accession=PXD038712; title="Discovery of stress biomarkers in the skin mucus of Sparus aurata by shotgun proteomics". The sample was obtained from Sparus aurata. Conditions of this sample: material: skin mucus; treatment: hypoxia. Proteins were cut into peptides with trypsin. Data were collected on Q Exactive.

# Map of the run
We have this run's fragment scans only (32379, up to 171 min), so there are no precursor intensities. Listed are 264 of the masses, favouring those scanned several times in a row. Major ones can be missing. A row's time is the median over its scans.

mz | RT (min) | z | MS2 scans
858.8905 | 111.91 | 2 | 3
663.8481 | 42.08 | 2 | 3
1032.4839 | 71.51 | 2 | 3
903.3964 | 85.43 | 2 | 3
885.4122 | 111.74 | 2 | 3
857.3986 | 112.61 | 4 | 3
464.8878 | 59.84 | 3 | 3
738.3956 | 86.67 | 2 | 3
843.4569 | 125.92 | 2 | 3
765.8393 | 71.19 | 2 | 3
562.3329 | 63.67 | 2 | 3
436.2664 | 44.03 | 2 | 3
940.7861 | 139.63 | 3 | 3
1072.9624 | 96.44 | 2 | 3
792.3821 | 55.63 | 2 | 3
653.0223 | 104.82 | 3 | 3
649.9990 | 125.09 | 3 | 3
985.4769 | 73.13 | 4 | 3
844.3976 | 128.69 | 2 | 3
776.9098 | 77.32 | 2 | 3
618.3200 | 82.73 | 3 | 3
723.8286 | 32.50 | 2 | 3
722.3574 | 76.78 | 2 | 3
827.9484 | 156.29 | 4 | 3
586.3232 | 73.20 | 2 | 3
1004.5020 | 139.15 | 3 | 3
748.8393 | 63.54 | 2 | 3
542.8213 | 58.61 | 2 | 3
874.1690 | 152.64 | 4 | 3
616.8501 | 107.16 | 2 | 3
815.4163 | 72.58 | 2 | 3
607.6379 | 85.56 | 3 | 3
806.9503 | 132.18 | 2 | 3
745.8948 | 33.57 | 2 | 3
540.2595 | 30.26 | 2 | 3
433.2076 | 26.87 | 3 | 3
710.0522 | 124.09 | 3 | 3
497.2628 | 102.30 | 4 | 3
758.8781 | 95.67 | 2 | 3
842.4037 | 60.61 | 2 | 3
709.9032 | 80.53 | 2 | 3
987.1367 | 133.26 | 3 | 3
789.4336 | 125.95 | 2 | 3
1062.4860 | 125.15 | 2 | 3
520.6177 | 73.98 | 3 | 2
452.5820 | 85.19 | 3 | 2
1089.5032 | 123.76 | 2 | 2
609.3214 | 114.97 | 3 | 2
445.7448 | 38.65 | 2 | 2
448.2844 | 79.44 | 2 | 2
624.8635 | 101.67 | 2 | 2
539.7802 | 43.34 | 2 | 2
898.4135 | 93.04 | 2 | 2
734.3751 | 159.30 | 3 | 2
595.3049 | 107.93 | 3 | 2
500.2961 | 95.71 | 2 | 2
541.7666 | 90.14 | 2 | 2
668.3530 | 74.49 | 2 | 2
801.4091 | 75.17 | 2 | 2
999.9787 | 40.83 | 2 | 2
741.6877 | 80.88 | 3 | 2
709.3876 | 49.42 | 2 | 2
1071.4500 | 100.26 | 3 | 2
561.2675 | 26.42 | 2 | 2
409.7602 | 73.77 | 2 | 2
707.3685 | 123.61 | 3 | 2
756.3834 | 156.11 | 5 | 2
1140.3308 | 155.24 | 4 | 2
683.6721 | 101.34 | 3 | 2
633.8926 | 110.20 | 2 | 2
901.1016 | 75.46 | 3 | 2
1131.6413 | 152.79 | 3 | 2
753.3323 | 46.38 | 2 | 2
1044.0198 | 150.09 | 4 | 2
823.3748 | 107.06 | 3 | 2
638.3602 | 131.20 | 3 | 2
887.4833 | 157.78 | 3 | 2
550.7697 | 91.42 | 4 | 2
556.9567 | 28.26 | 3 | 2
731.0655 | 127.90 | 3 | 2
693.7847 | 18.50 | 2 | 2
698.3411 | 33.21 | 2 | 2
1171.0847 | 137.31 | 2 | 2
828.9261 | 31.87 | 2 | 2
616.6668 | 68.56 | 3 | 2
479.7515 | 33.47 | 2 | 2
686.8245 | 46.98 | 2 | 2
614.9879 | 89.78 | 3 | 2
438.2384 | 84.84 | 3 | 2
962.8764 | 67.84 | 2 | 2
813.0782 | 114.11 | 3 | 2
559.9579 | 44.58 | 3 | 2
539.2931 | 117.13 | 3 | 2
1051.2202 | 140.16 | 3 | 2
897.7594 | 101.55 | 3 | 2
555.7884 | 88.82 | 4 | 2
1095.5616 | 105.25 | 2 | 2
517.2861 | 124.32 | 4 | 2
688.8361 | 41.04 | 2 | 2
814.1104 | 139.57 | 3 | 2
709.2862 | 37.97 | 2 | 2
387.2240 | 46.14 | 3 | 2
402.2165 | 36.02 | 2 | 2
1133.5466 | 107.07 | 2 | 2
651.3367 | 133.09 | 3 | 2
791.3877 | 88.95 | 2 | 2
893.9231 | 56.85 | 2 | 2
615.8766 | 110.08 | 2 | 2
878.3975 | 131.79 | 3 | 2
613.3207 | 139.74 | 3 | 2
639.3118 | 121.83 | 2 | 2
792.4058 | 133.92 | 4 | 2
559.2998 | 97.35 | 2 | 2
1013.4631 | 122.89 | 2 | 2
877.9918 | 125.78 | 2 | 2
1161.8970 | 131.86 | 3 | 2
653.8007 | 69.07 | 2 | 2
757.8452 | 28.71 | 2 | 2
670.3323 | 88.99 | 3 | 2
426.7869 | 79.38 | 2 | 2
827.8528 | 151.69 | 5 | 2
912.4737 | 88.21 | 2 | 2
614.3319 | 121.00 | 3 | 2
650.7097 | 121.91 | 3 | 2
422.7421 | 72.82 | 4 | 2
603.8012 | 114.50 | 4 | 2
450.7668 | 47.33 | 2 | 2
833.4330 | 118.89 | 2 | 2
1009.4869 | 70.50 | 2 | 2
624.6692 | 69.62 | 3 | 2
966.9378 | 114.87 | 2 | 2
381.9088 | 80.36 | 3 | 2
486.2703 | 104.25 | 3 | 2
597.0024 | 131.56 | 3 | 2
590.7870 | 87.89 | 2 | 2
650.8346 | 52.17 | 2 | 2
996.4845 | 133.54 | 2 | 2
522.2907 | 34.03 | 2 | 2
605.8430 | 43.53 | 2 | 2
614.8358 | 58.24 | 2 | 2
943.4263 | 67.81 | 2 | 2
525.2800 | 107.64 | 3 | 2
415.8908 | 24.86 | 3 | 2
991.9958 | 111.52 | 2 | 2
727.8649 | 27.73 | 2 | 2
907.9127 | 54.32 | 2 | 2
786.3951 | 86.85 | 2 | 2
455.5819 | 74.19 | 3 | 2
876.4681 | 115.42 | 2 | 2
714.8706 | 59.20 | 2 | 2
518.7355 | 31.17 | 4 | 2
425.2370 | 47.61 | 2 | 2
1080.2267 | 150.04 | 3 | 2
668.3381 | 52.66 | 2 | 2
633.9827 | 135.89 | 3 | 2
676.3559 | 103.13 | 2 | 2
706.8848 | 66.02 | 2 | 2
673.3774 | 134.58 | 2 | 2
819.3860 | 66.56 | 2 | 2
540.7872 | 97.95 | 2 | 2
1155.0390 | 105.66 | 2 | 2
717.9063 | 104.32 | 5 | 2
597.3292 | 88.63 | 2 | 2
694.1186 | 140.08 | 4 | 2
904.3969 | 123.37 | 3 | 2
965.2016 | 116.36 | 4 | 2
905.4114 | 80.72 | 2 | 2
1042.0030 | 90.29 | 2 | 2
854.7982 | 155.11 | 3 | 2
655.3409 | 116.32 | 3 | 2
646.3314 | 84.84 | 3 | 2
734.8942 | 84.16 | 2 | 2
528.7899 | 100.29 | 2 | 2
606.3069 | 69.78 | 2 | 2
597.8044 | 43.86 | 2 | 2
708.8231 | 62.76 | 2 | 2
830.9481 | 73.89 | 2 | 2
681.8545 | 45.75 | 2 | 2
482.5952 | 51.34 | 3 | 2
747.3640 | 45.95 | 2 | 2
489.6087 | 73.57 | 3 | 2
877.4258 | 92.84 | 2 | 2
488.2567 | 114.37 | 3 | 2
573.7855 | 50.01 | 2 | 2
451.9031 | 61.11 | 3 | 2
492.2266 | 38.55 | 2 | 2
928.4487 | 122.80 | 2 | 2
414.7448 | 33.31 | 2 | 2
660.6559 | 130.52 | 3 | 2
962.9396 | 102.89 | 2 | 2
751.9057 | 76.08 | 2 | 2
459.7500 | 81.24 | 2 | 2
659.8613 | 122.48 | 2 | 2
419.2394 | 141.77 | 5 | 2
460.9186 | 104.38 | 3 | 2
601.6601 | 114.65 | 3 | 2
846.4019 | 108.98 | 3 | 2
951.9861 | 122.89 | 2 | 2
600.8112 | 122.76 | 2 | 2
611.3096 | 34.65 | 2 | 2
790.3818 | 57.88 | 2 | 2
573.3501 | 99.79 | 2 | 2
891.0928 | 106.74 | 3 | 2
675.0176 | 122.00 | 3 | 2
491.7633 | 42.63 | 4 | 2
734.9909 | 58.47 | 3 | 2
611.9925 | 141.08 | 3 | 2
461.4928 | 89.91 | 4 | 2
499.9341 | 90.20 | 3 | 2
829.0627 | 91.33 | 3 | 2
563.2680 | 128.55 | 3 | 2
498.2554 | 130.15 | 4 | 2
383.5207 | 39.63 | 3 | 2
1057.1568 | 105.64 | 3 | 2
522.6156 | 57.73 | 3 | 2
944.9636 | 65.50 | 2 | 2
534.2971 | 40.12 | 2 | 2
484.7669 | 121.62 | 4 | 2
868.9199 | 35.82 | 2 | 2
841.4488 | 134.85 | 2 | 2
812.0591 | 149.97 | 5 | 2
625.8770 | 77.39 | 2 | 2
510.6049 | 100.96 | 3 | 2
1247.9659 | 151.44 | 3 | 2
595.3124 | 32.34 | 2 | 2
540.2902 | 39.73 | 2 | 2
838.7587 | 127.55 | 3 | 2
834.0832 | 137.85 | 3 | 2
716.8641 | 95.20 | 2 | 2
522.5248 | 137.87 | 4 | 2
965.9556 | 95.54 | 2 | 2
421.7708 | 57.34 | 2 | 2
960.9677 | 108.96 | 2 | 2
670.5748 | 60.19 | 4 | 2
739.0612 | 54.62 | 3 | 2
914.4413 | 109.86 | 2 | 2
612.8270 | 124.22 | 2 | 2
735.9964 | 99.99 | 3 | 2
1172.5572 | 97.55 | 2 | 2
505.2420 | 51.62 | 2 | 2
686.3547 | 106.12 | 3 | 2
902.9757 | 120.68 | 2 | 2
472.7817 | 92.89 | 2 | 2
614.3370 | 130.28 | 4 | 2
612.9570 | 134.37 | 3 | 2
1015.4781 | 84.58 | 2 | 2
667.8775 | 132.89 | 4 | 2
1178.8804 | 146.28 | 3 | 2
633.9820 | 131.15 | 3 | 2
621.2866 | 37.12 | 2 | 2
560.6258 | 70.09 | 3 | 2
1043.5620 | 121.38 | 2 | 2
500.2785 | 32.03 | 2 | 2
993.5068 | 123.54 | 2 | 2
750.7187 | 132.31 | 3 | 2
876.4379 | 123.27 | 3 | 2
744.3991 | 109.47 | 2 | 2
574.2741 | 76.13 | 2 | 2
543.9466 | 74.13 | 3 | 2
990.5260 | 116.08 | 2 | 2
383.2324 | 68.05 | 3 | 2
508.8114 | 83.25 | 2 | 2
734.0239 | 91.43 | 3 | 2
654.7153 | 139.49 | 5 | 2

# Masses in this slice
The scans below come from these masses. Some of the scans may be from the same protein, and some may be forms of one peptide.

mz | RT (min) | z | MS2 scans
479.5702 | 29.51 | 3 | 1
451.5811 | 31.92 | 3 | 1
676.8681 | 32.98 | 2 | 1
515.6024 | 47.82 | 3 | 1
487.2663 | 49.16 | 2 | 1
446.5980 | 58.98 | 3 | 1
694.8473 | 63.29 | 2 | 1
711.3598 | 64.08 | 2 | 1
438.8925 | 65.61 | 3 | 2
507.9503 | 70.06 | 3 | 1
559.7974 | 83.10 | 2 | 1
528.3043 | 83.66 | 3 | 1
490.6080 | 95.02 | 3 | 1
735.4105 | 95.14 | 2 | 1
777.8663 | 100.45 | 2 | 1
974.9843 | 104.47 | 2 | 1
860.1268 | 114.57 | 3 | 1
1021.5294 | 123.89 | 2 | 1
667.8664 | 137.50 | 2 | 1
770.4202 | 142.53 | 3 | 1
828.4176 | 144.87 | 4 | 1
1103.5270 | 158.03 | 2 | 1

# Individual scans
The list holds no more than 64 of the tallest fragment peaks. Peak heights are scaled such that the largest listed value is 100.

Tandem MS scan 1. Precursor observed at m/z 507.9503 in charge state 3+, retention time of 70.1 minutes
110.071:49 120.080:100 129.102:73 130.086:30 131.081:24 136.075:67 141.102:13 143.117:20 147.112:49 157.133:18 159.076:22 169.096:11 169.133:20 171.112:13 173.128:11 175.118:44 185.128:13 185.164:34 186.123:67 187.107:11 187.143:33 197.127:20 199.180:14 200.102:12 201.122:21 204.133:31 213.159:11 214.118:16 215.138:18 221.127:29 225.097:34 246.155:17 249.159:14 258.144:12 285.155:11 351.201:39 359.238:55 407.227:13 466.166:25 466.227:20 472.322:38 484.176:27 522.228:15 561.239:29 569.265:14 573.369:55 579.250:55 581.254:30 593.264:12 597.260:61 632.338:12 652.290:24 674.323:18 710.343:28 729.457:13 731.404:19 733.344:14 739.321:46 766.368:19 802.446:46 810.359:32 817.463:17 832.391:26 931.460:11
Ranking:
  EPNTHITGVTLLAR [firm, 99%]
Annotated peaks:
573.369 → y5+
579.250 → b5+
359.238 → y3+
110.071 → imm H
175.118 → y1+
472.322 → y4+
561.239 → b5-H2O+
832.391 → b8-H2O+
674.323 → b6-H2O+
246.155 → y2+
729.457 → y7+
258.144 → TGV internal
931.460 → b9-H2O+

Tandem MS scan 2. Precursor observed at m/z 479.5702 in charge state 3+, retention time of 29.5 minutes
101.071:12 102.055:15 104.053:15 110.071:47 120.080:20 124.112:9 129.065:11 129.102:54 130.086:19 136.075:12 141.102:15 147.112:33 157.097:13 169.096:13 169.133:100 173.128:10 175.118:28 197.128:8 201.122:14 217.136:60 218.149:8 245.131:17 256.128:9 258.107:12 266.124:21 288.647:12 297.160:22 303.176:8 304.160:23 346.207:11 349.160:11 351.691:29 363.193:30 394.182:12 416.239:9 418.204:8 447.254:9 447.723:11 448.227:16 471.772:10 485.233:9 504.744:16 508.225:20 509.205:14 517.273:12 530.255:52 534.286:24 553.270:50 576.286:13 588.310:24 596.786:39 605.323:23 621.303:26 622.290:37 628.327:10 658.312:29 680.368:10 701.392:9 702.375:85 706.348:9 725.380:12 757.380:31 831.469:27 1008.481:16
Ranking: unassigned

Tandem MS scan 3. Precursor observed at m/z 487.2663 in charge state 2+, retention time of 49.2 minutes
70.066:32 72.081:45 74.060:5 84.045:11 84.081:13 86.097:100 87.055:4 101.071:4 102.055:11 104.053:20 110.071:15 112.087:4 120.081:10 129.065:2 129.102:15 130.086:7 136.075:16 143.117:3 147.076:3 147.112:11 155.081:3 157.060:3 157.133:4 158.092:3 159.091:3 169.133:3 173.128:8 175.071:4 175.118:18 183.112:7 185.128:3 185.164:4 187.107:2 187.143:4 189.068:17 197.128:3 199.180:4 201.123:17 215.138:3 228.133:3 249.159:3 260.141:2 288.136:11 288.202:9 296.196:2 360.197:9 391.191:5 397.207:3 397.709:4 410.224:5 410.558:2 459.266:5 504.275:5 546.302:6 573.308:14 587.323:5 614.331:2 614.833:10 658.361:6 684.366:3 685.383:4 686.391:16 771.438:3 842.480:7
Ranking:
  MGVLNVGQR [firm, 99%]
Annotated peaks:
86.097 → imm L/I
72.081 → imm V
104.053 → imm M
175.118 → y1+
189.068 → b2+
686.391 → y6+
573.308 → y5+
84.045 → imm Q-NH3
288.136 → b3+
360.197 → y3+
842.480 → y8+
459.266 → y4+
112.087 → imm R-NH3
101.071 → imm Q
87.055 → imm N
228.133 → LN internal
158.092 → y1-NH3+
614.331 → b6+
260.141 → a3+

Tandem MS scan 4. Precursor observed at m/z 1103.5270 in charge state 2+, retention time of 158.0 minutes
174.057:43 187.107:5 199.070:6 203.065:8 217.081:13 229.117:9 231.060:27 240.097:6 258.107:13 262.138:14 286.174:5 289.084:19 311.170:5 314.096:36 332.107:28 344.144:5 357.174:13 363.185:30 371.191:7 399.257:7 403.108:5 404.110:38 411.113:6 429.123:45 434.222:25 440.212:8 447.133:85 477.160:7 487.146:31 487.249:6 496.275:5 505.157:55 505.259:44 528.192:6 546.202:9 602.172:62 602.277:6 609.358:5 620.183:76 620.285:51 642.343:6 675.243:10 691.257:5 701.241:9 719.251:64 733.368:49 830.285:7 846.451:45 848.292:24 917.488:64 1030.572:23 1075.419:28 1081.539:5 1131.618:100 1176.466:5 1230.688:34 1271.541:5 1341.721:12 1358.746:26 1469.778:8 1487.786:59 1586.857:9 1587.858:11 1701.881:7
Ranking:
  (ac)-MDDTDVEQVTLALLDAATDK [firm, 99%]
Annotated peaks:
1131.618 → y11+
447.133 → DDTD internal
620.183 → b5+
917.488 → y9+
719.251 → b6+
602.172 → b5-H2O+
1487.786 → y14+
505.157 → b4+
620.285 → y6+
733.368 → y7+
846.451 → y8+
505.259 → y5+
174.057 → b1+
404.110 → b3+
314.096 → DDT-H2O internal
1230.688 → y12+
487.146 → b4-H2O+
363.185 → y3+
332.107 → DDT internal
1075.419 → b9+
231.060 → DD internal
1358.746 → y13+
434.222 → y4+
848.292 → b7+
1030.572 → y10+
289.084 → b2+
262.138 → y2+
258.107 → EQ internal
357.174 → VEQ internal
217.081 → DT internal
1341.721 → y13-NH3+
1587.858 → y15+ iso1
701.241 → b6-H2O+
1586.857 → y15+
229.117 → VE internal
1469.778 → y14-H2O+
203.065 → DD-CO internal
1701.881 → y16+
371.191 → LDAA internal
830.285 → b7-H2O+
477.160 → a4+
399.257 → TLAL internal
199.070 → DT-H2O internal
487.249 → y5-H2O+
240.097 → EQ-H2O internal
602.277 → y6-H2O+
286.174 → TLA internal
691.257 → a6+
344.144 → DVE internal
1271.541 → b11-H2O+
1176.466 → b10+

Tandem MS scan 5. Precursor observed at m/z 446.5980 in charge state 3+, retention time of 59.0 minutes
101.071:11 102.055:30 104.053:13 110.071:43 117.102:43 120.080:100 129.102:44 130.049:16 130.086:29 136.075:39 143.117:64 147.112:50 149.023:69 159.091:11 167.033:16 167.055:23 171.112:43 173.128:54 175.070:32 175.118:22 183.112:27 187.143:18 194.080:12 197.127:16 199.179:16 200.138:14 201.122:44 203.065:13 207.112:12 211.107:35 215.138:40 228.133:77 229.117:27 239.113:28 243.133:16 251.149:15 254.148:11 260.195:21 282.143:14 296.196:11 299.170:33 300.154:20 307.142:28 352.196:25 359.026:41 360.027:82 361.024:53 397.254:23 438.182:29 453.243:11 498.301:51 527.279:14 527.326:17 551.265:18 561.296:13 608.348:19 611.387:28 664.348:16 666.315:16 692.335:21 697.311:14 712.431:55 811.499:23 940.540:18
Ranking:
  VQAVEVTITHLK [firm, 99%]
Annotated peaks:
228.133 → b2+
712.431 → y6+
498.301 → y4+
147.112 → y1+
129.102 → y1-H2O+
110.071 → imm H
211.107 → b2-NH3+
299.170 → b3+
102.055 → imm E
130.086 → y1-NH3+
611.387 → y5+
352.196 → ITH internal
811.499 → y7+
397.254 → y3+
260.195 → y2+
300.154 → AVE internal
940.540 → y8+
282.143 → b3-NH3+
200.138 → a2+
527.279 → b5+
101.071 → imm Q
453.243 → TITH internal

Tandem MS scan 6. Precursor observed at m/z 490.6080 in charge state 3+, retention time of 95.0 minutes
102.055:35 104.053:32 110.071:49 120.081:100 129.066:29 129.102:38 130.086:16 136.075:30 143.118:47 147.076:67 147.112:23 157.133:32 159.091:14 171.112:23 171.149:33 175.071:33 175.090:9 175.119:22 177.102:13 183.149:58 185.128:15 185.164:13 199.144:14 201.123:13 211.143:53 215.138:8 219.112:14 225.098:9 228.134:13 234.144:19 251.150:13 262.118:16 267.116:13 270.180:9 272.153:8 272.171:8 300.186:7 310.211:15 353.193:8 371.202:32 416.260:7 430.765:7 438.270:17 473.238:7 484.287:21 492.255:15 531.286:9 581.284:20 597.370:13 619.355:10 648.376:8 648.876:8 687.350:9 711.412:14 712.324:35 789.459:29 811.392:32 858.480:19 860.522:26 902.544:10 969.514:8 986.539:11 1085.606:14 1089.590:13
Ranking:
  SSPLVQFNLLHSK [firm, 99%]
Annotated peaks:
120.081 → imm F
147.076 → a2+
110.071 → imm H
129.102 → y1-H2O+
175.071 → b2+
371.202 → y3+
147.112 → y1+
484.287 → y4+
234.144 → y2+
858.480 → y7+
438.270 → PLVQ internal
130.086 → y1-NH3+
310.211 → PLV internal
711.412 → y6+
1085.606 → y9+
597.370 → y5+
177.102 → y3-H2O++
353.193 → y3-H2O+
648.876 → y11++ iso1
648.376 → y11++

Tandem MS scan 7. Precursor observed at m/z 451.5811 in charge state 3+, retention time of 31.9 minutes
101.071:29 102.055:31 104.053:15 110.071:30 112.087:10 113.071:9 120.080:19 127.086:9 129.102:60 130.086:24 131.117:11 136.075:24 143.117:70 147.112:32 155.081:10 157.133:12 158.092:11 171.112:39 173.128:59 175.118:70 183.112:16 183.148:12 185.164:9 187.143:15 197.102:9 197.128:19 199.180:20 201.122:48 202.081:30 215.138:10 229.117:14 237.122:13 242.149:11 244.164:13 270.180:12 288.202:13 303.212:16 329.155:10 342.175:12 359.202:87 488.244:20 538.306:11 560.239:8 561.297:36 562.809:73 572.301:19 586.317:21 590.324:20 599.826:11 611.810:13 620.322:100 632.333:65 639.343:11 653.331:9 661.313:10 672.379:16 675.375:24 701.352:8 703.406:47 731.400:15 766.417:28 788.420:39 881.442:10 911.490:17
Ranking:
  LN(deam)GRPINVEPSR [firm, 99%]
Annotated peaks:
620.322 → y11++
359.202 → y3+
562.809 → y10++
175.118 → y1+
201.122 → a2+
102.055 → imm E
766.417 → b7+
488.244 → y4+
911.490 → y8+
229.117 → b2+
611.810 → y11-NH3++
342.175 → y3-NH3+
158.092 → y1-NH3+
112.087 → imm R-NH3
329.155 → N(deam)GR internal
701.352 → y6+

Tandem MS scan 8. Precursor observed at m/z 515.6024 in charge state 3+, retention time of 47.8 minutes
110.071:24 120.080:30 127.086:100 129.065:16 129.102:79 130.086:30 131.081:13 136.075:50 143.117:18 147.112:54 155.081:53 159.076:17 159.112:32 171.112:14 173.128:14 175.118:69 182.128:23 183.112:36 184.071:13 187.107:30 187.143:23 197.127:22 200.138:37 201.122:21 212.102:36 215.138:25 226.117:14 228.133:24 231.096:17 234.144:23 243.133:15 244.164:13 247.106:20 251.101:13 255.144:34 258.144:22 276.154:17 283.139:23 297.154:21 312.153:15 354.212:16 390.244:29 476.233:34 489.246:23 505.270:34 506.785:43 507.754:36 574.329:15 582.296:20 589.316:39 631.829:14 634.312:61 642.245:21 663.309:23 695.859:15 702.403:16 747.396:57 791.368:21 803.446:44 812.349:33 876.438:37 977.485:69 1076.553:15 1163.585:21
Ranking:
  GPGAVSVTELEDSKR [firm, 99%]
Annotated peaks:
127.086 → a2+
977.485 → y8+
175.118 → y1+
634.312 → y5+
747.396 → y6+
155.081 → b2+
876.438 → y7+
212.102 → b3+
505.270 → y4+
255.144 → a4+
390.244 → y3+
228.133 → GAV internal
489.246 → y8++
283.139 → b4+
258.144 → AVS internal
1163.585 → y10+
582.296 → y10++
695.859 → y13++
1076.553 → y9+
226.117 → PGA internal
631.829 → y11++

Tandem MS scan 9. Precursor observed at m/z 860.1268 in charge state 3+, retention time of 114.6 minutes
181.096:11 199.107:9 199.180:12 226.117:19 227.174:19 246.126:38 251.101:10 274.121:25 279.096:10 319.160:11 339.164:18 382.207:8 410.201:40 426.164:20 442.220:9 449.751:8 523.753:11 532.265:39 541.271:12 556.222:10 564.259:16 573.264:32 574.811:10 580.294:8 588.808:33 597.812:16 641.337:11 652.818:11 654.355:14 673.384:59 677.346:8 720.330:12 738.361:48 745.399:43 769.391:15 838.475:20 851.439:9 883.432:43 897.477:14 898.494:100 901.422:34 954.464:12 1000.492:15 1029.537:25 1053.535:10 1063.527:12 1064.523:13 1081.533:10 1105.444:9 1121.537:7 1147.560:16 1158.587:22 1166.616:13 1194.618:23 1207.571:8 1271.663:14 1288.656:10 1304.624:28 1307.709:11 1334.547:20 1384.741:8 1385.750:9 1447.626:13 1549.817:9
Ranking:
  RQDLQQNPTILLEMPQPTSQLK [good, 90%]
Annotated peaks:
898.494 → y8+
673.384 → y6+
883.432 → b7+
532.265 → b9-H2O++
588.808 → b10-H2O++
1029.537 → y9+
1194.618 → b10+
1158.587 → y10+
226.117 → PQ internal
227.174 → IL internal
597.812 → b10++
769.391 → b6+
1271.663 → y11+
654.355 → b11++
1166.616 → a10+
1064.523 → b9-H2O+ iso1
541.271 → b9++
1063.527 → b9-H2O+
199.180 → IL-CO internal
1307.709 → b11+
181.096 → PT-H2O internal
641.337 → b5+
1081.533 → b9+
1053.535 → a9+
1385.750 → y12+ iso1
442.220 → b7++
1549.817 → b13+
199.107 → PT internal
449.751 → y8++
1384.741 → y12+

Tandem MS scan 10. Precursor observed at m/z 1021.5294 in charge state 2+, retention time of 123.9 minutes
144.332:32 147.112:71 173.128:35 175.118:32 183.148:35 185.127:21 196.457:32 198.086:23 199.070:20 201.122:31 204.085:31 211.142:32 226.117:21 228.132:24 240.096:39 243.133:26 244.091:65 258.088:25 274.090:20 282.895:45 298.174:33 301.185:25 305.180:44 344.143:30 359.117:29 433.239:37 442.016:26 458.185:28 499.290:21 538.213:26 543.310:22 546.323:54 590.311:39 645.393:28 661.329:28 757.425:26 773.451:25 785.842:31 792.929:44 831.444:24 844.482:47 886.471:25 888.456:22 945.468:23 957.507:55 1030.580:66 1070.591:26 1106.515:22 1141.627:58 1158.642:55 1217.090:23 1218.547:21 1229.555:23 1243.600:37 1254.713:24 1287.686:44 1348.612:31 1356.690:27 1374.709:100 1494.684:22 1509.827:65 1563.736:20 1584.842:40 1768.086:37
Ranking:
  VDENPLSEQSVAQVLQSAK [good, 90%]
Annotated peaks:
1374.709 → y13+
147.112 → y1+
1030.580 → y10+
1141.627 → y11-NH3+
1158.642 → y11+
546.323 → y5+
844.482 → y8+
792.929 → y15++
305.180 → y3+
1287.686 → y12+
1584.842 → y15+
433.239 → y4+
298.174 → PLS internal
201.122 → y2-NH3+
344.143 → b3+
359.117 → DEN internal
458.185 → b4+
645.393 → y6+
1356.690 → y13-H2O+
538.213 → b5-NH3+
773.451 → y7+

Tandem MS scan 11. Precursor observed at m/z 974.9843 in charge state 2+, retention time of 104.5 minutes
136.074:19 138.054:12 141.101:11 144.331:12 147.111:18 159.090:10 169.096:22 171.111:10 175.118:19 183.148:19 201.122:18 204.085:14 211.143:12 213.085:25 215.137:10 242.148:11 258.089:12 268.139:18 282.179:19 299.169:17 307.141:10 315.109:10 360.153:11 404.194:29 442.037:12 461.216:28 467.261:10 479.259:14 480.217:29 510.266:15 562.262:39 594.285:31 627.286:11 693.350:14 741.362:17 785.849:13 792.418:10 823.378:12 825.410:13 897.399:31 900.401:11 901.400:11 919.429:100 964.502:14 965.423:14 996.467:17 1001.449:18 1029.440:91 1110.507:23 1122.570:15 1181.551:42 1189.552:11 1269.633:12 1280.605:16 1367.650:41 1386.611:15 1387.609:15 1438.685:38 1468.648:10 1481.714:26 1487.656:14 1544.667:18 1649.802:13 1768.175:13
Ranking:
  VSNPIASVANVSNADFSTR [good, 90%]
Annotated peaks:
1181.551 → y11+
1367.650 → y13+
1438.685 → y14+
897.399 → y8+
1110.507 → y10+
169.096 → b2-H2O+
175.118 → y1+
282.179 → PIA internal
996.467 → y9+
1280.605 → y12+
1122.570 → b12-NH3+
510.266 → y4+

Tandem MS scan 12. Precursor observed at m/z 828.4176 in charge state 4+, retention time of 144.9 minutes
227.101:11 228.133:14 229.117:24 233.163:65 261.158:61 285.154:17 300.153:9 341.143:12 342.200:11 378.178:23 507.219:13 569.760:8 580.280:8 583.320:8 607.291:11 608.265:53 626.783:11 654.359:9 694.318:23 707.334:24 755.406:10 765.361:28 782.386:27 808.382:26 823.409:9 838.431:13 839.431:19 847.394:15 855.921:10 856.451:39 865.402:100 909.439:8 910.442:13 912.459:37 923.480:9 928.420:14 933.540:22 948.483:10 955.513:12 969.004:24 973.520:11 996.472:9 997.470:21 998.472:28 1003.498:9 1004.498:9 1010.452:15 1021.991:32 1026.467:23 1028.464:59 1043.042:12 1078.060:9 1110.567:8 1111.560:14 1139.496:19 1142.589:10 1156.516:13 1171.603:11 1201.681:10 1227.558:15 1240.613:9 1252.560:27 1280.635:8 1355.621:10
Ranking:
  IFIGNLSQHAGKEEVEALFAQYGTVTEC(cam)AK [good, 90%]
Annotated peaks:
865.402 → y8+
233.163 → a2+
261.158 → b2+
1028.464 → y9+
608.265 → y5+
856.451 → b8-NH3+
912.459 → b17++
808.382 → y7+
229.117 → EV internal
969.004 → b18++
707.334 → y6+
378.178 → y3+
1139.496 → y10-NH3+
285.154 → IGN internal
1010.452 → y9-H2O+
847.394 → y8-H2O+
1227.558 → y11+
228.133 → NL internal
1156.516 → y10+
507.219 → y4+
1078.060 → b20++
300.153 → VEA internal
569.760 → y10-H2O++

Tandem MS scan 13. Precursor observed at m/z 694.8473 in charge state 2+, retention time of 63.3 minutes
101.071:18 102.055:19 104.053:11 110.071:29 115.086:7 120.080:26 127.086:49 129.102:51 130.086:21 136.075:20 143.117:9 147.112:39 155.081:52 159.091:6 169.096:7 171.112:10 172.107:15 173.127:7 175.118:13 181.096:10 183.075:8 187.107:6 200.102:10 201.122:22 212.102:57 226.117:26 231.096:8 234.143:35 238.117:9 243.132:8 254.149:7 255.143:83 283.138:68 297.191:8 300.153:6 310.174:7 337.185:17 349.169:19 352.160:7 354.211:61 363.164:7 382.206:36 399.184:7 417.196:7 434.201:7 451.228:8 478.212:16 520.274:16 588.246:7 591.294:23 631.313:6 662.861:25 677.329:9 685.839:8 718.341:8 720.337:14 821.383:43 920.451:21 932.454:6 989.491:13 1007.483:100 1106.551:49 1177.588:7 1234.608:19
Relative to scan 8, this peptide measures about 156.11 Da lighter. Recurring here: scan 8's b2+, b3+ and b4+. Shifted by that mass: that scan's y3+ to 234.143 (y2+ here), y4+ to 349.169 (y3+ here), y5+ to 478.212 (y4+ here), y6+ to 591.294 (y5+ here), y7+ to 720.337 (y6+ here).
Ranking:
  GPGAVSVTELEDSK [firm, 99%]
Annotated peaks:
1007.483 → y9+
255.143 → a4+
283.138 → b4+
354.211 → a5+
212.102 → b3+
155.081 → b2+
129.102 → y1-H2O+
1106.551 → y10+
127.086 → a2+
821.383 → y7+
147.112 → y1+
382.206 → b5+
234.143 → y2+
226.117 → PGA internal
591.294 → y5+
201.122 → VT internal
130.086 → y1-NH3+
920.451 → y8+
349.169 → y3+
1234.608 → y12+
102.055 → imm E
478.212 → y4+
720.337 → y6+
171.112 → AV internal
143.117 → AV-CO internal
231.096 → TE internal
451.228 → b6-H2O+
243.132 → EL internal
685.839 → parent-H2O++
1177.588 → y11+
169.096 → VS-H2O internal
417.196 → SVTE internal
173.127 → VT-CO internal
187.107 → VS internal

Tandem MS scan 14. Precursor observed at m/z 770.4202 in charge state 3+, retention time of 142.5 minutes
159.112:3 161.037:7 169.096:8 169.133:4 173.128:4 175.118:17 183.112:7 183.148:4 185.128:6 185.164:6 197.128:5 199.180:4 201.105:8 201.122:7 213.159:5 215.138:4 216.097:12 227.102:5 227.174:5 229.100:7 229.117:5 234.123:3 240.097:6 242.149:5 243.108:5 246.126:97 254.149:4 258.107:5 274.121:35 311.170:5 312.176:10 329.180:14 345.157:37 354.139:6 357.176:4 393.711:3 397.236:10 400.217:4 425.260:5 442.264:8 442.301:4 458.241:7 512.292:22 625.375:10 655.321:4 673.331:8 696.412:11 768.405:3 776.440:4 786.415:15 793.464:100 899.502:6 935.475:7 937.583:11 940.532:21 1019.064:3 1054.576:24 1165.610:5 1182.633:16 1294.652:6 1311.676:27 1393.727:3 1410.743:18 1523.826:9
Ranking:
  C(cam)IALSQLLVEQNFPAISIHR [firm, 99%]
Annotated peaks:
793.464 → y7+
246.126 → a2+
345.157 → b3+
274.121 → b2+
1311.676 → y11+
1054.576 → y9+
512.292 → y4+
940.532 → y8+
1410.743 → y12+
175.118 → y1+
1182.633 → y10+
786.415 → b7+
329.180 → LSQ internal
216.097 → SQ internal
696.412 → y6+
397.236 → y7++
312.176 → y2+
625.375 → y5+
1523.826 → y13+
442.264 → LSQL internal
673.331 → b6+
169.096 → PA internal
201.122 → LS internal
183.112 → LS-H2O internal
458.241 → b4+
240.097 → EQ-H2O internal
899.502 → b8+
1294.652 → y11-NH3+
185.164 → LV-CO internal
185.128 → IA internal
1165.610 → y10-NH3+
227.174 → LL internal
243.108 → QN internal
229.117 → VE internal
425.260 → y3+
258.107 → EQ internal
213.159 → LV internal
242.149 → QL internal
311.170 → LSQ-H2O internal
199.180 → LL-CO internal
173.128 → LS-CO internal
400.217 → ALSQ internal
655.321 → b6-H2O+
776.440 → y7-NH3+
357.176 → VEQ internal
1393.727 → y12-NH3+
768.405 → b7-H2O+

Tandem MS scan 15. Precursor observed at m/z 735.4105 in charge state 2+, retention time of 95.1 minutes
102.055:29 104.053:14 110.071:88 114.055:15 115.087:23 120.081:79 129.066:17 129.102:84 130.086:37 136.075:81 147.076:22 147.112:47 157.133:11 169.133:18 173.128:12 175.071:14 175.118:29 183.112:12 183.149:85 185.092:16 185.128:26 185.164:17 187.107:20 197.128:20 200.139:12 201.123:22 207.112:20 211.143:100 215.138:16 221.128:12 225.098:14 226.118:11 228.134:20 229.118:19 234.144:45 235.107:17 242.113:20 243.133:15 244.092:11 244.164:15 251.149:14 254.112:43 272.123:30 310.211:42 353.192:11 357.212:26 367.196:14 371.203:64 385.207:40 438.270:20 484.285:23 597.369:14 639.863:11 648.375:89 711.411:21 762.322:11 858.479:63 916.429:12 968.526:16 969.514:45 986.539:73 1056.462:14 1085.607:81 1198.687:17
Same neutral mass as scan 6, at another charge and at about the same time. The peaks in common include scan 6's y1+, y2+, y3+, y5+, y6+, y7+, y9+ and y11++.
Ranking:
  SSPLVQFNLLHSK [firm, 99%]
Annotated peaks:
211.143 → PL internal
648.375 → y11++
110.071 → imm H
183.149 → PL-CO internal
129.102 → y1-H2O+
1085.607 → y9+
120.081 → imm F
371.203 → y3+
858.479 → y7+
147.112 → y1+
234.144 → y2+
254.112 → b3-H2O+
310.211 → PLV internal
385.207 → b4+
130.086 → y1-NH3+
272.123 → b3+
357.212 → a4+
147.076 → a2+
711.411 → y6+
438.270 → PLVQ internal
228.134 → VQ internal
1198.687 → y10+
185.092 → SP internal
251.149 → LH internal
175.071 → b2+
367.196 → b4-H2O+
597.369 → y5+
225.098 → HS internal
200.139 → VQ-CO internal
353.192 → y3-H2O+
639.863 → y11-NH3++

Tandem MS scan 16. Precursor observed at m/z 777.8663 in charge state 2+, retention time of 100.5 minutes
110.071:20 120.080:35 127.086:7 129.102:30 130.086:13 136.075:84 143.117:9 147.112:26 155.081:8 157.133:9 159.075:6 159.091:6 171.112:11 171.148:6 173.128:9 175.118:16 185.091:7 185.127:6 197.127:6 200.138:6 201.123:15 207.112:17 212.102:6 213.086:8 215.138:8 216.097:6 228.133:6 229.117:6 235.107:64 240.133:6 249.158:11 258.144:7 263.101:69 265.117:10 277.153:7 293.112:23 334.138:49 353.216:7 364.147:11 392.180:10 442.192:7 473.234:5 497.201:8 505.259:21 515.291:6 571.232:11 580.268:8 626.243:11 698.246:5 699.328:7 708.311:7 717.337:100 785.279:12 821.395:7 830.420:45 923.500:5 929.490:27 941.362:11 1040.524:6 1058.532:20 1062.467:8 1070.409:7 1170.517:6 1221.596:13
Ranking:
  DFAYEVLPDTQEK [firm, 99%]
Annotated peaks:
717.337 → y6+
136.075 → imm Y
263.101 → b2+
235.107 → a2+
334.138 → b3+
830.420 → y7+
120.080 → imm F
129.102 → y1-H2O+
929.490 → y8+
147.112 → y1+
293.112 → YE internal
505.259 → y4+
1058.532 → y9+
201.123 → EV-CO internal
130.086 → y1-NH3+
1221.596 → y10+
571.232 → PDTQE internal
626.243 → b5+
364.147 → AYE internal
265.117 → YE-CO internal
392.180 → YEV internal
497.201 → b4+
213.086 → PD internal
185.091 → PD-CO internal
442.192 → PDTQ internal
699.328 → y6-H2O+
258.144 → y2-H2O+
229.117 → EV internal
1040.524 → y9-H2O+

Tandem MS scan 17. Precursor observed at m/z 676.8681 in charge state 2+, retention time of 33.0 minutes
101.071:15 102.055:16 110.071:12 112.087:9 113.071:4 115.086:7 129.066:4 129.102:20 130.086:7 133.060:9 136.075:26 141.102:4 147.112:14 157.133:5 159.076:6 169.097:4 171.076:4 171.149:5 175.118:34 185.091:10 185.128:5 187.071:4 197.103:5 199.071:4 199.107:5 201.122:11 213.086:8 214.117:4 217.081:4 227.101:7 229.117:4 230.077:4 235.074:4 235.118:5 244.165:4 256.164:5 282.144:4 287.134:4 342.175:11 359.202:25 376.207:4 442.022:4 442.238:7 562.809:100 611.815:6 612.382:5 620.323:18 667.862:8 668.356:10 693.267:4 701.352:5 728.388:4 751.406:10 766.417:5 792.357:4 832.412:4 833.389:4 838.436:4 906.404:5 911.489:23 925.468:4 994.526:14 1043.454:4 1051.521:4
Same neutral mass as scan 7, in a different charge state. Recurring here: that scan's b2+, b7+, y1+, y3+, y6+, y8+, y10++ and y11++.
Ranking:
  LN(deam)GRPINVEPSR [firm, 99%]
Annotated peaks:
562.809 → y10++
175.118 → y1+
359.202 → y3+
911.489 → y8+
620.323 → y11++
102.055 → imm E
994.526 → b9+
342.175 → y3-NH3+
201.122 → a2+
668.356 → parent-NH3++
185.091 → PS internal
112.087 → imm R-NH3
667.862 → parent-H2O++
442.238 → b4+
227.101 → EP internal
611.815 → y11-NH3++
199.107 → EP-CO internal
766.417 → b7+
701.352 → y6+
229.117 → b2+
214.117 → NV internal

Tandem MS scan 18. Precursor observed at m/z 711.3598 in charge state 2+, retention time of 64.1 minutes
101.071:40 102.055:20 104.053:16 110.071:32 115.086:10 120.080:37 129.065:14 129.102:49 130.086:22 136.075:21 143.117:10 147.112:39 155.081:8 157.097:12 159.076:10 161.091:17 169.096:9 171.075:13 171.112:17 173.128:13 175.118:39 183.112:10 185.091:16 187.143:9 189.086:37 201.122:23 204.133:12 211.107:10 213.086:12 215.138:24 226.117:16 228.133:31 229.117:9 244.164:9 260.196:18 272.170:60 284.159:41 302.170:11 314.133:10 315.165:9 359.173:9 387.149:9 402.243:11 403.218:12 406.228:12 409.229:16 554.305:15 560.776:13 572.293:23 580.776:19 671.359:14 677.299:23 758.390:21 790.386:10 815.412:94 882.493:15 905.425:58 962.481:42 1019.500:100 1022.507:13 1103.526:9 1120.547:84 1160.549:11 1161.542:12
Ranking:
  TSITGFGSVYHPR [firm, 99%]
Annotated peaks:
1019.500 → y9+
815.412 → y7+
1120.547 → y10+
272.170 → y2+
962.481 → y8+
284.159 → b3-H2O+
175.118 → y1+
120.080 → imm F
189.086 → b2+
110.071 → imm H
215.138 → IT internal
572.293 → y4+
201.122 → SI internal
136.075 → imm Y
758.390 → y6+
161.091 → a2+
409.229 → y3+
671.359 → y5+
173.128 → SI-CO internal
171.075 → b2-H2O+
560.776 → y10++
403.218 → b4+
302.170 → b3+
183.112 → SI-H2O internal
159.076 → TG internal
1103.526 → y10-NH3+
187.143 → IT-CO internal

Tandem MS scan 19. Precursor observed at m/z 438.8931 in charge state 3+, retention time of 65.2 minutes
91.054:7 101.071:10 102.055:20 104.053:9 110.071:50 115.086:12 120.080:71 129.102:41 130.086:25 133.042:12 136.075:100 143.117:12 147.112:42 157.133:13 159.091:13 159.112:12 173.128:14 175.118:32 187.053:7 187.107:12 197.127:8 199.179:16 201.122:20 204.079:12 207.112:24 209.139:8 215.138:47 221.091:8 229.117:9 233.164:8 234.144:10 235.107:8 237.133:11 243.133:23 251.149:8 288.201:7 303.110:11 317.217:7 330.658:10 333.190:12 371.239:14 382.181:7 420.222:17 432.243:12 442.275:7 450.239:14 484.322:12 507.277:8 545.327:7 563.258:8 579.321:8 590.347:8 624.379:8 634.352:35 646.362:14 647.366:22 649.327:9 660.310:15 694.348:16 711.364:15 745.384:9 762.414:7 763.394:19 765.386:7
Ranking:
  C(cam)AAIHLMGNLSK [firm, 99%]
Annotated peaks:
110.071 → imm H
147.112 → y1+
129.102 → y1-H2O+
130.086 → y1-NH3+
450.239 → y8++
133.042 → a1+
204.079 → a2+
303.110 → b3+
234.144 → y2+
104.053 → imm M
745.384 → y7-NH3+
649.327 → y6+
762.414 → y7+

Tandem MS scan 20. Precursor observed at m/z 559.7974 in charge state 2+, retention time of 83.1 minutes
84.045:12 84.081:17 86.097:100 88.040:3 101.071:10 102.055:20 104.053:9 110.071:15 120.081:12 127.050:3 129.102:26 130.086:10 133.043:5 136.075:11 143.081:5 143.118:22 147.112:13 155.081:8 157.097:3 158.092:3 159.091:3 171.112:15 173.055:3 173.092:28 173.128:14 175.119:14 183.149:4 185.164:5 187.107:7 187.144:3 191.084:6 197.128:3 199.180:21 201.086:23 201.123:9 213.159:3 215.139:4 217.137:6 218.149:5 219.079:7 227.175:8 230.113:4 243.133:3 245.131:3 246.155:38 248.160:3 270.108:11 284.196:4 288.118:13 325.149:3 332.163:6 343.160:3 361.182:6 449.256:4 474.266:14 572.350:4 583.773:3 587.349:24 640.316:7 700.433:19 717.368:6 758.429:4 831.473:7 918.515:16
Ranking:
  AESMLILDAR [firm, 99%]
Annotated peaks:
86.097 → imm L/I
246.155 → y2+
173.092 → a2+
587.349 → y5+
201.086 → b2+
199.180 → LI-CO internal
102.055 → imm E
700.433 → y6+
474.266 → y4+
175.119 → y1+
288.118 → b3+
84.045 → imm E-H2O
270.108 → b3-H2O+
104.053 → imm M
227.175 → LI internal
219.079 → SM internal
831.473 → y7+
361.182 → y3+
191.084 → SM-CO internal
332.163 → SML internal
217.137 → ML-CO internal
245.131 → ML internal
88.040 → imm D
158.092 → y1-NH3+

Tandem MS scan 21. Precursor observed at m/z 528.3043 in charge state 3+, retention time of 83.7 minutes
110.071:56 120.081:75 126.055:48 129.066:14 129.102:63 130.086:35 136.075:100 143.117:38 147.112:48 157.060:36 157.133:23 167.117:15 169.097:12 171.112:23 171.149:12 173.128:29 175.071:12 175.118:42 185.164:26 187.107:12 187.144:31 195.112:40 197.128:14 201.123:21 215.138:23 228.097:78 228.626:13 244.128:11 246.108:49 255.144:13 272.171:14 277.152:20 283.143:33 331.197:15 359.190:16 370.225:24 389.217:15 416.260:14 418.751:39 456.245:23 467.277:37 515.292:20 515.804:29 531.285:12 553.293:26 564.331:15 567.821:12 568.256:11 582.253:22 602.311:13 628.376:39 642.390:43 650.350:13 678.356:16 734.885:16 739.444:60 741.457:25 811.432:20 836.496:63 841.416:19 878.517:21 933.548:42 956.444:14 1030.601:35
Ranking:
  SSAIPPPPPPPSALVR [firm, 99%]
Annotated peaks:
228.097 → b3-H2O+
836.496 → y8+
739.444 → y7+
246.108 → b3+
642.390 → y6+
175.118 → y1+
933.548 → y9+
418.751 → y8++
467.277 → y9++
157.060 → b2-H2O+
1030.601 → y10+
515.804 → y10++
553.293 → b6+
370.225 → y7++
456.245 → b5+
359.190 → b4+
389.217 → PPPP internal
564.331 → y11++
331.197 → a4+
650.350 → b7+
175.071 → b2+
Looks chimeric with: IGNYGAQHILSGVPR [z=3] - b2+ 171.112, y2+ 272.171, y5+ 515.292, y6+ 628.376, y7+ 741.457, y8+ 878.517

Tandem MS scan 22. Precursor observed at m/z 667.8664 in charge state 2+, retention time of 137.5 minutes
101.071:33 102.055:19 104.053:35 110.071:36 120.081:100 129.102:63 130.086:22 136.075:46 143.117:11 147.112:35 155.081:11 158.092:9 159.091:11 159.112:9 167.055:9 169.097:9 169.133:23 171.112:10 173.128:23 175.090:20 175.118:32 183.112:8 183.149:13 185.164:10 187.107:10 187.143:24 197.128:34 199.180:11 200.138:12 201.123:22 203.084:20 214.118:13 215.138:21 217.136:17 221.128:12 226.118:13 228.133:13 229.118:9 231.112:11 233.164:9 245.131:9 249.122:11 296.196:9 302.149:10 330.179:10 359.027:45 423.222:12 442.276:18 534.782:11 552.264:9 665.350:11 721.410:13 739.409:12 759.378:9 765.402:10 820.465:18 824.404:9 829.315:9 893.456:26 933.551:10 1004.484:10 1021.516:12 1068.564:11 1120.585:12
Ranking:
  ITVQDILEFEK [firm, 99%]
Annotated peaks:
120.081 → imm F
129.102 → y1-H2O+
147.112 → y1+
197.128 → b2-H2O+
101.071 → imm Q
893.456 → y7+
187.143 → a2+
130.086 → y1-NH3+
215.138 → b2+
102.055 → imm E
423.222 → y3+
1021.516 → y8+
1120.585 → y9+
665.350 → y5+
1004.484 → y8-NH3+
296.196 → b3-H2O+
552.264 → y4+

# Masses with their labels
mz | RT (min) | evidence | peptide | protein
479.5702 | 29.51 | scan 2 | unlabelled | -
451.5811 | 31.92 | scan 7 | LN(deam)GRPINVEPSR | RNA binding motif protein 4.3 (A0A671Y0U1)
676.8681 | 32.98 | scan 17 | LN(deam)GRPINVEPSR | RNA binding motif protein 4.3 (A0A671Y0U1)
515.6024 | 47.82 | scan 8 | GPGAVSVTELEDSKR | AP2A1
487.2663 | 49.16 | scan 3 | MGVLNVGQR | SACM1L
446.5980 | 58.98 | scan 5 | VQAVEVTITHLK | carhsp1
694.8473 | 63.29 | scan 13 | GPGAVSVTELEDSK | AP2A1
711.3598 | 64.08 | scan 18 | TSITGFGSVYHPR | spats2
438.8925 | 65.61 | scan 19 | C(cam)AAIHLMGNLSK | mroh1
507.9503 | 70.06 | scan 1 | EPNTHITGVTLLAR | mroh1
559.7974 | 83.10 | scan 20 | AESMLILDAR | spats2
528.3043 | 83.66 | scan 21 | SSAIPPPPPPPSALVR | RNA binding motif protein 4.3 (A0A671Y0U1)
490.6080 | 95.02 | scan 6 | SSPLVQFNLLHSK | AP2A1
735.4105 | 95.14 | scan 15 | SSPLVQFNLLHSK | AP2A1
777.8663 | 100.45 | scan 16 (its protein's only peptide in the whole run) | DFAYEVLPDTQEK | SCYL1 (rests on one peptide)
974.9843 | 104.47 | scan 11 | VSNPIASVANVSNADFSTR | STOML3
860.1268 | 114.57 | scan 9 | RQDLQQNPTILLEMPQPTSQLK | TBC1D10A
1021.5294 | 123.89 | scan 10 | VDENPLSEQSVAQVLQSAK | a variant or close relative of COPZ2
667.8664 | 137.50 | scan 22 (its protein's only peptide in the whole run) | ITVQDILEFEK | dnajc9 (rests on one peptide)
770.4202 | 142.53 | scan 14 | C(cam)IALSQLLVEQNFPAISIHR | DDX39A
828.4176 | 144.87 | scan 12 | IFIGNLSQHAGKEEVEALFAQYGTVTEC(cam)AK | RNA binding motif protein 4.3 (A0A671Y0U1)
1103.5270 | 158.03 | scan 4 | (ac)-MDDTDVEQVTLALLDAATDK | mroh1

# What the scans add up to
- Scans 1, 4 and 19: 3 peptides of Maestro heat-like repeat family member 1 (mroh1, A0A671WT89). These scans cover residues 1-20, 1297-1310 and 1467-1478 of its 1636 residues.
- Scans 6, 8, 13 and 15: 3 peptides of AP-2 complex subunit alpha (AP2A1, A0A671YC99). These scans cover residues 517-529 and 621-635 of its 989 residues.
- Scans 7, 12, 17 and 21: 3 peptides of RNA binding motif protein 4.3 (LOC115589474, A0A671Y0U1). These scans cover residues 4-33, 60-71 and 240-255 of its 342 residues.
- Scans 18 and 20: 2 peptides of Spermatogenesis-associated serine-rich protein 2-like (spats2, A0A671U430). These scans cover residues 285-294 and 351-363 of its 494 residues.